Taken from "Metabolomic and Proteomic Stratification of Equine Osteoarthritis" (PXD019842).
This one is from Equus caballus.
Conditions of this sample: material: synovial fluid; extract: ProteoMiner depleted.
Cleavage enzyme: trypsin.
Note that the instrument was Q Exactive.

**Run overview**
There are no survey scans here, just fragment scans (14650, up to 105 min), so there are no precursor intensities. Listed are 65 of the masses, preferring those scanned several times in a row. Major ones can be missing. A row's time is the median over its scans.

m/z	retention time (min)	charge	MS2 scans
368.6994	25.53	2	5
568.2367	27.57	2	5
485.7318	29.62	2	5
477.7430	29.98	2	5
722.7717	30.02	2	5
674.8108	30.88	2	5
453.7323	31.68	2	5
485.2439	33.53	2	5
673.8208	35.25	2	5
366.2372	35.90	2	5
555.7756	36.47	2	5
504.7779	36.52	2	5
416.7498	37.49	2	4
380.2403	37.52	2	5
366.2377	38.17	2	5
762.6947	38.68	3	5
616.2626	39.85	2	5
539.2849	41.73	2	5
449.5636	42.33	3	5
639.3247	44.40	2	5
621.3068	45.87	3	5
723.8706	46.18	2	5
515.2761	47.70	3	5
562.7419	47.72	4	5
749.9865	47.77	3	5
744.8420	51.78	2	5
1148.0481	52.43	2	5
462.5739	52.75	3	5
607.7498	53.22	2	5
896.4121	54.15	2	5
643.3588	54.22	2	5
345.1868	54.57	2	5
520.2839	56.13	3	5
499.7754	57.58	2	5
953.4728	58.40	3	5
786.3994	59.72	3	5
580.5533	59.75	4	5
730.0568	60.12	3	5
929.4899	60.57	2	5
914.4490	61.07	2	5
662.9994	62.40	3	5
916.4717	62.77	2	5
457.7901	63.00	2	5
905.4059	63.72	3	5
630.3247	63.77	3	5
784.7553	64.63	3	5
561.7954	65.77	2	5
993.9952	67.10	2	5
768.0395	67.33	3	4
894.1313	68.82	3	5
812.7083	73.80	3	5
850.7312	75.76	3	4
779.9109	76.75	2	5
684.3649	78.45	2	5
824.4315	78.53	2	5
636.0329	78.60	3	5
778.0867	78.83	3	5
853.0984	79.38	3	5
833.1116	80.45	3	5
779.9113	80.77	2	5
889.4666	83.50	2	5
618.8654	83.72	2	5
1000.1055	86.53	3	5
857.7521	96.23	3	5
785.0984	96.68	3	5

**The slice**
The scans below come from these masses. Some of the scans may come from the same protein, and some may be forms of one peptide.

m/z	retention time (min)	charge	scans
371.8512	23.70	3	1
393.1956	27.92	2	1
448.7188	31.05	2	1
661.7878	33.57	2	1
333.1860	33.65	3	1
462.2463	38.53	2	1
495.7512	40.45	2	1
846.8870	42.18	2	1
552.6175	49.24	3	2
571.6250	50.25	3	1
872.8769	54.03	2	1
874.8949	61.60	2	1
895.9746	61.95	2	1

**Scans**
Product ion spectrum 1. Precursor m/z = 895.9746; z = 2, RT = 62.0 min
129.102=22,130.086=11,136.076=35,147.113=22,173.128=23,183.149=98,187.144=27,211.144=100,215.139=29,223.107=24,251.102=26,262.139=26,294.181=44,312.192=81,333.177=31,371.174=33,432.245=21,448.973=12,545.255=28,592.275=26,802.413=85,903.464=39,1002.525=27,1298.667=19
Identified fragments: 129.10 (y(1)-H2O); 130.09 (y(1)-NH3); 136.08 (Y immonium); 147.11 (y(1)); 183.15 (a(2)); 187.14 (int LT-CO); 211.14 (b(2)); 215.14 (int LT); 223.11 (int SY-CO); 251.10 (int SY); 262.14 (y(2)); 294.18 (b(3)-H2O); 312.19 (b(3)); 333.18 (y(3)); 371.17 (int PIC[+57.0215]); 432.25 (y(4)); 592.28 (y(5)); 802.41 (y(7)); 903.46 (y(8)); 1002.53 (y(9))
Best hit: PLTLNSYVTPIC[+57.0215]VADK [near certain, 99%]
Source protein: Coagulation factor IX (F9, F6RFT9)

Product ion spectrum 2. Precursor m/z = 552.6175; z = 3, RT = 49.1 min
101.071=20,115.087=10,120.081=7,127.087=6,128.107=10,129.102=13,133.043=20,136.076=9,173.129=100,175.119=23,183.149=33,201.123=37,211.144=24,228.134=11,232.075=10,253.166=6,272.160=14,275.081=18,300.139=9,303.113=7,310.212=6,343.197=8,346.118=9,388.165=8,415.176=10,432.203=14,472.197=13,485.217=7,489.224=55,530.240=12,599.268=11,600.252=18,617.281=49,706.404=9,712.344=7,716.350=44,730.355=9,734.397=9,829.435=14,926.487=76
Identified fragments: 101.07 (Q immonium); 133.04 (C(cam) immonium); 173.13 (a(2)); 175.12 (y(1)); 183.15 (int LP-CO); 201.12 (b(2)); 211.14 (int LP); 228.13 (int NL); 232.08 (int AC[+57.0215]); 272.16 (b(3)); 275.08 (int C[+57.0215]N); 303.11 (int AAC[+57.0215]); 310.21 (int PIV); 343.20 (b(4)); 346.12 (int AC[+57.0215]N); 388.17 (int C[+57.0215]NL); 415.18 (y(3)-NH3); 432.20 (y(3)); 472.20 (y(4)-NH3); 485.22 (b(5)-H2O); 489.22 (y(4)); 712.34 (b(7)-H2O); 716.35 (y(6)); 730.36 (b(7)); 829.44 (y(7)); 926.49 (y(8))
Best hit: TVAAC[+57.0215]NLPIVQGPC[+57.0215]R [near certain, 99%]
Source protein: Protein AMBP (AMBP, A0A5F5PEG5)

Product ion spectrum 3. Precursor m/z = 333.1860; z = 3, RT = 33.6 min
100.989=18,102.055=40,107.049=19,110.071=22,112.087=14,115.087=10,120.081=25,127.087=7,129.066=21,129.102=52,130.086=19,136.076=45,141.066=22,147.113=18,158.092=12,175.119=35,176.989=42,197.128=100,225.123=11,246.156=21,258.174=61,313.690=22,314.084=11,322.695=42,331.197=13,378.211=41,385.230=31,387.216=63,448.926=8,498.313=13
Identified fragments: 102.06 (E immonium); 112.09 (R-NH3 immonium); 158.09 (y(1)-NH3); 175.12 (y(1)); 197.13 (a(2)); 225.12 (b(2)); 246.16 (y(2)); 258.17 (y(4)²⁺); 313.69 (y(5)-H2O²⁺); 322.70 (y(5)²⁺); 378.21 (y(6)-H2O²⁺); 387.22 (y(6)²⁺); 498.31 (y(4)-NH3)
Best hit: [-17.0265]-QLEERIAR [near certain, 99%]
Source protein: Zinc finger protein 831 (ZNF831, F7AZ01)

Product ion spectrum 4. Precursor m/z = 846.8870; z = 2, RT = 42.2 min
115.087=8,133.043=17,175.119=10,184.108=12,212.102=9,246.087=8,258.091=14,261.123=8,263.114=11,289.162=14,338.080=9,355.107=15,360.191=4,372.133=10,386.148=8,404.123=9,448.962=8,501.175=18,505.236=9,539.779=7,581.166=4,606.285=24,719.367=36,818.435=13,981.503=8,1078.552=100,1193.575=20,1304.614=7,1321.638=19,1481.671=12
Identified fragments: 133.04 (C(cam) immonium); 175.12 (y(1)); 184.11 (a(2)); 212.10 (b(2)); 258.09 (int PC[+57.0215]); 261.12 (int PY); 289.16 (y(2)); 355.11 (b(3)-NH3); 360.19 (int PYV); 372.13 (b(3)); 386.15 (int PC[+57.0215]Q); 404.12 (int C[+57.0215]QD); 501.18 (int PC[+57.0215]QD); 505.24 (y(4)); 539.78 (y(9)²⁺); 606.29 (y(5)); 719.37 (y(6)); 818.44 (y(7)); 981.50 (y(8)); 1078.55 (y(9)); 1193.58 (y(10)); 1304.61 (y(11)-NH3); 1321.64 (y(11)); 1481.67 (y(12))
Best hit: NPC[+57.0215]QDPYVLTSENR [near certain, 99%]
Source protein: EGF-containing fibulin-like extracellular matrix protein 1 (EFEMP1, F6PVG3)

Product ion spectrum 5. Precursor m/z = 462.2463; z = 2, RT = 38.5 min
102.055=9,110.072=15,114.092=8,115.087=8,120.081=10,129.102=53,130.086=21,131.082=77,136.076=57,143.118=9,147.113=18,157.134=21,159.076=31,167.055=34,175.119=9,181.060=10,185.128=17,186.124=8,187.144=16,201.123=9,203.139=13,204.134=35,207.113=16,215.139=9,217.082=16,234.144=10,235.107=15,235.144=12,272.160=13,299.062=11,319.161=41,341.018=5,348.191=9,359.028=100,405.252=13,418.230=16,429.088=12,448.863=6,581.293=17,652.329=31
Identified fragments: 129.10 (y(1)-H2O); 130.09 (y(1)-NH3); 131.08 (a(2)); 136.08 (Y immonium); 147.11 (y(1)); 157.13 (int AL-CO); 159.08 (b(2)); 185.13 (int AL); 186.12 (y(2)-H2O); 204.13 (y(2)); 207.11 (int AY-CO); 235.11 (int AY); 272.16 (b(3)); 319.16 (y(3)); 348.19 (int LAY); 418.23 (y(4)); 581.29 (y(5)); 652.33 (y(6))
Best hit: SALAYVDGK [near certain, 99%]
Source protein: Protein kinase C-binding protein NELL2 (NELL2, A0A3Q2I2D6)

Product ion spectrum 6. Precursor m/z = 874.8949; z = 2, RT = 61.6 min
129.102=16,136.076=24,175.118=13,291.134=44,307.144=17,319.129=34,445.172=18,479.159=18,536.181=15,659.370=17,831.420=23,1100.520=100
Identified fragments: 136.08 (Y immonium); 175.12 (y(1)); 291.13 (a(2)); 319.13 (b(2)); 479.16 (b(3)); 536.18 (b(4)); 659.37 (y(5)); 831.42 (y(7)); 1100.52 (y(10))
Best hit: [+26.0157]-EYC[+57.0215]GIPGDGDEELLR [very likely, 90%]
Source protein: Protein AMBP (AMBP, A0A5F5PEG5)

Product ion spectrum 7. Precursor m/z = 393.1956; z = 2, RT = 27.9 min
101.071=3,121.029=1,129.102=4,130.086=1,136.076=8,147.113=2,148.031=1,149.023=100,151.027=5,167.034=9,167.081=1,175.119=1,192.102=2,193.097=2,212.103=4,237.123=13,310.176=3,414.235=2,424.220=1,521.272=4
Identified fragments: 129.10 (y(1)-H2O); 130.09 (y(1)-NH3); 136.08 (Y immonium); 147.11 (y(1)); 212.10 (b(3)); 310.18 (y(2))
Best hit: GPGYTYK [toss-up, 40%]
Source protein: Epithelial sodium channel subunit beta (SCNN1B, F7D6C6), if the peptide is right

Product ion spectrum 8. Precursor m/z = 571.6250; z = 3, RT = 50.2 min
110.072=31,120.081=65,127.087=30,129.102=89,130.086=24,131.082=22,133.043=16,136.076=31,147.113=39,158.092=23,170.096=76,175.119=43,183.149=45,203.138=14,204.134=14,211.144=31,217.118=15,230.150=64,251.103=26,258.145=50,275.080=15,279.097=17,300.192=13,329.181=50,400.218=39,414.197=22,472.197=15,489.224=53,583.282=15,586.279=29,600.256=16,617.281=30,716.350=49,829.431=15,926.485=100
Compared with scan 2, this peptide measures about 57.02 Da heavier. The peaks in common include scan 2's y(1), y(4), y(6), y(7) and y(8). Shifted by that mass: that scan's b(2) to 258.15, b(3) to 329.18, b(4) to 400.22.
Identified fragments: 131.08 (a(1)); 133.04 (C(cam) immonium); 158.09 (y(1)-NH3); 175.12 (y(1)); 183.15 (int LP-CO); 211.14 (int LP); 230.15 (a(2)); 258.15 (b(2)); 275.08 (int C[+57.0215]N); 329.18 (b(3)); 400.22 (b(4)); 472.20 (y(4)-NH3); 489.22 (y(4)); 600.26 (y(5)-NH3); 617.28 (y(5)); 716.35 (y(6)); 829.43 (y(7)); 926.49 (y(8))
Best hit: [+57.0215]-TVAAC[+57.0215]NLPIVQGPC[+57.0215]R [likely, 75%]
Source protein: Protein AMBP (AMBP, A0A5F5PEG5), if the peptide is right

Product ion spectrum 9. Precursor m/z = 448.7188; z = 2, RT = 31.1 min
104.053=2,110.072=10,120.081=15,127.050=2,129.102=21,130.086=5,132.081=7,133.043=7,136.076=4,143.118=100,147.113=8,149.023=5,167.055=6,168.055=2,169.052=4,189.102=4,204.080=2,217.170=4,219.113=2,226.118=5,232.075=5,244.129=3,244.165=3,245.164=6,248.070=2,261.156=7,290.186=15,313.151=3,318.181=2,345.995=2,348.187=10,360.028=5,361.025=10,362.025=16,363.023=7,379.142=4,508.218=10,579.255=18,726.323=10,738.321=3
Identified fragments: 120.08 (F immonium); 129.10 (y(1)-H2O); 130.09 (y(1)-NH3); 133.04 (C(cam) immonium); 147.11 (y(1)); 244.13 (y(2)-NH3); 261.16 (b(2)); 348.19 (b(3)); 508.22 (b(4))
Best hit: IFSC[+57.0215]QNK [very likely, 90%]
Source protein: SCY1 like pseudokinase 3 (SCYL3, A0A3Q2I2U0)

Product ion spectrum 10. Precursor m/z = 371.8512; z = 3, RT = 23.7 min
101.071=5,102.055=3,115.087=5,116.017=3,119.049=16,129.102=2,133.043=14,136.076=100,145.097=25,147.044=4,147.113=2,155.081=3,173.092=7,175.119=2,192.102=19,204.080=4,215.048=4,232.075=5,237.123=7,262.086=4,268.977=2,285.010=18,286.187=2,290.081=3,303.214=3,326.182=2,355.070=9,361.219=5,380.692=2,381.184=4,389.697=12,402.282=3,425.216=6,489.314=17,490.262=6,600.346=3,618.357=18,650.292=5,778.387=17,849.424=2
Identified fragments: 102.06 (E immonium); 129.10 (y(1)-H2O); 133.04 (C(cam) immonium); 136.08 (Y immonium); 145.10 (int TA-CO); 147.11 (y(1)); 155.08 (int TA-H2O); 173.09 (int TA); 204.08 (int AC[+57.0215]-CO); 232.08 (int AC[+57.0215]); 237.12 (a(2)); 262.09 (int C[+57.0215]E-CO); 286.19 (y(2)-NH3); 290.08 (int C[+57.0215]E); 303.21 (y(2)); 380.69 (y(6)-H2O²⁺); 381.18 (y(6)-NH3²⁺); 389.70 (y(6)²⁺); 402.28 (y(3)); 425.22 (y(7)²⁺); 489.31 (y(4)); 600.35 (y(5)-H2O); 618.36 (y(5)); 778.39 (y(6)); 849.42 (y(7))
Best hit: YTAC[+57.0215]ESVRK [very likely, 90%]
Source protein: Prothrombin (F2, F7BFJ1)

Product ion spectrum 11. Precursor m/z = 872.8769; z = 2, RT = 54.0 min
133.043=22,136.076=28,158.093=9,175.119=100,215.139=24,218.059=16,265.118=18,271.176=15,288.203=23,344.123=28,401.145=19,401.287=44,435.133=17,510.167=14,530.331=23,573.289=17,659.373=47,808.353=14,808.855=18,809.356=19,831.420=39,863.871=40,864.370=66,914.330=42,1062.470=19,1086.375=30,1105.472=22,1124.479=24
Relative to scan 6, this peptide measures about 4.04 Da lighter. Shared peaks include that scan's y(1), y(5) and y(7).
Identified fragments: 133.04 (C(cam) immonium); 136.08 (Y immonium); 158.09 (y(1)-NH3); 175.12 (y(1)); 218.06 (int C[+57.0215]G); 265.12 (a(2)); 271.18 (y(2)-NH3); 288.20 (y(2)); 401.29 (y(3)); 435.13 (b(3)-H2O); 510.17 (b(4)); 530.33 (y(4)); 659.37 (y(5)); 808.35 (y(14)²⁺); 808.86 (y(14)²⁺ iso1); 809.36 (y(14)²⁺ iso2); 831.42 (y(7)); 863.87 (precursor-H2O²⁺); 864.37 (precursor-NH3²⁺); 914.33 (b(8)); 1086.38 (b(10)); 1105.47 (y(10)-NH3)
Best hit: EYC[+57.0215]GIPGDGDEELLR + a sodium ion in place of a proton (+21.982 Da) (site open) [very likely, 90%]
Source protein: Protein AMBP (AMBP, A0A5F5PEG5)

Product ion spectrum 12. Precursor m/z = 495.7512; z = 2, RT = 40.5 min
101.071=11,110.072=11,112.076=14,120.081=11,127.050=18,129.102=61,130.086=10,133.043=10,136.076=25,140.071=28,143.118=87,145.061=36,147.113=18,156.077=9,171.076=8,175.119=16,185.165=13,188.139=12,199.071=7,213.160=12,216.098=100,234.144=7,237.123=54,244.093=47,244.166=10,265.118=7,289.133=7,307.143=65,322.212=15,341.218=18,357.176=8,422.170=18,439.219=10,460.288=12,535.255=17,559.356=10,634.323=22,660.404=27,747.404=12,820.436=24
Identified fragments: 129.10 (y(1)-H2O); 130.09 (y(1)-NH3); 133.04 (C(cam) immonium); 145.06 (a(1)); 147.11 (y(1)); 216.10 (a(2)); 244.09 (b(2)); 289.13 (y(2)-H2O); 307.14 (y(2)); 357.18 (b(3)); 422.17 (y(3)); 535.26 (y(4)); 634.32 (y(5)); 747.40 (y(6))
Best hit: [+57.0215]-DAIVLDC[+57.0215]K [toss-up, 60%]; alternatively D[+57.0215]AIVLDC[+57.0215]K [long shot, 10%]
Same sequence; the site is what is uncertain.
Source protein: Complement component 4 binding protein alpha (C4BPA, A0A3Q2HVB6), if the peptide is right

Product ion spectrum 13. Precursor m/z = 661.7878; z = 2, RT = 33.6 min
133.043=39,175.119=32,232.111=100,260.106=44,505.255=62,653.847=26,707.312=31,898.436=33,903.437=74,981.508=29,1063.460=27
Identified fragments: 133.04 (a(1)); 175.12 (y(1)); 232.11 (a(2)); 260.11 (b(2)); 505.26 (y(4)); 707.31 (y(6)); 903.44 (y(8)); 1063.46 (y(9))
Best hit: C[+57.0215]VC[+57.0215]PVSN[+0.9840]AVC[+57.0215]R [near certain, 98%]
Source protein: EGF-containing fibulin-like extracellular matrix protein 1 (EFEMP1, F6PVG3)

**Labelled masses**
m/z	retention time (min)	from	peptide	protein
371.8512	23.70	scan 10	YTAC[+57.0215]ESVRK	Prothrombin (F7BFJ1)
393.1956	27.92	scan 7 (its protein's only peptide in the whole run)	GPGYTYK (only a guess)	SCNN1B, if the peptide is right (rests on one peptide)
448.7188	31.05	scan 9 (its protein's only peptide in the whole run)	IFSC[+57.0215]QNK	SCYL3 (rests on one peptide)
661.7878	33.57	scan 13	C[+57.0215]VC[+57.0215]PVSN[+0.9840]AVC[+57.0215]R	EFEMP1
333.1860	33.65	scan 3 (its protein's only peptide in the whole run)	[-17.0265]-QLEERIAR	ZNF831 (rests on one peptide)
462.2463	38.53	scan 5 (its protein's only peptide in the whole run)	SALAYVDGK	NELL2 (rests on one peptide)
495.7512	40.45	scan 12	[+57.0215]-DAIVLDC[+57.0215]K (uncertain)	C4BPA, if the peptide is right
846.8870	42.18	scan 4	NPC[+57.0215]QDPYVLTSENR	EFEMP1
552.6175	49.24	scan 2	TVAAC[+57.0215]NLPIVQGPC[+57.0215]R	AMBP
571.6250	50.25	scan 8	[+57.0215]-TVAAC[+57.0215]NLPIVQGPC[+57.0215]R (uncertain)	AMBP, if the peptide is right
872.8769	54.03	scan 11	EYC[+57.0215]GIPGDGDEELLR and a sodium ion in place of a proton (+21.982 Da), position not fixed by the fragments	AMBP
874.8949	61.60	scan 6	[+26.0157]-EYC[+57.0215]GIPGDGDEELLR	AMBP
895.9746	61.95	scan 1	PLTLNSYVTPIC[+57.0215]VADK	Coagulation factor IX (F6RFT9)

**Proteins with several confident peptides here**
- Scans 2, 6 and 11: 2 peptides of Protein AMBP (AMBP, A0A5F5PEG5). These scans cover residues 283-297 and 335-349 of its 352 residues. Scan 8 may belong here too.
- Scans 4 and 13: 2 peptides of EGF-containing fibulin-like extracellular matrix protein 1 (EFEMP1, F6PVG3). These scans cover residues 484-508 of its 614 residues.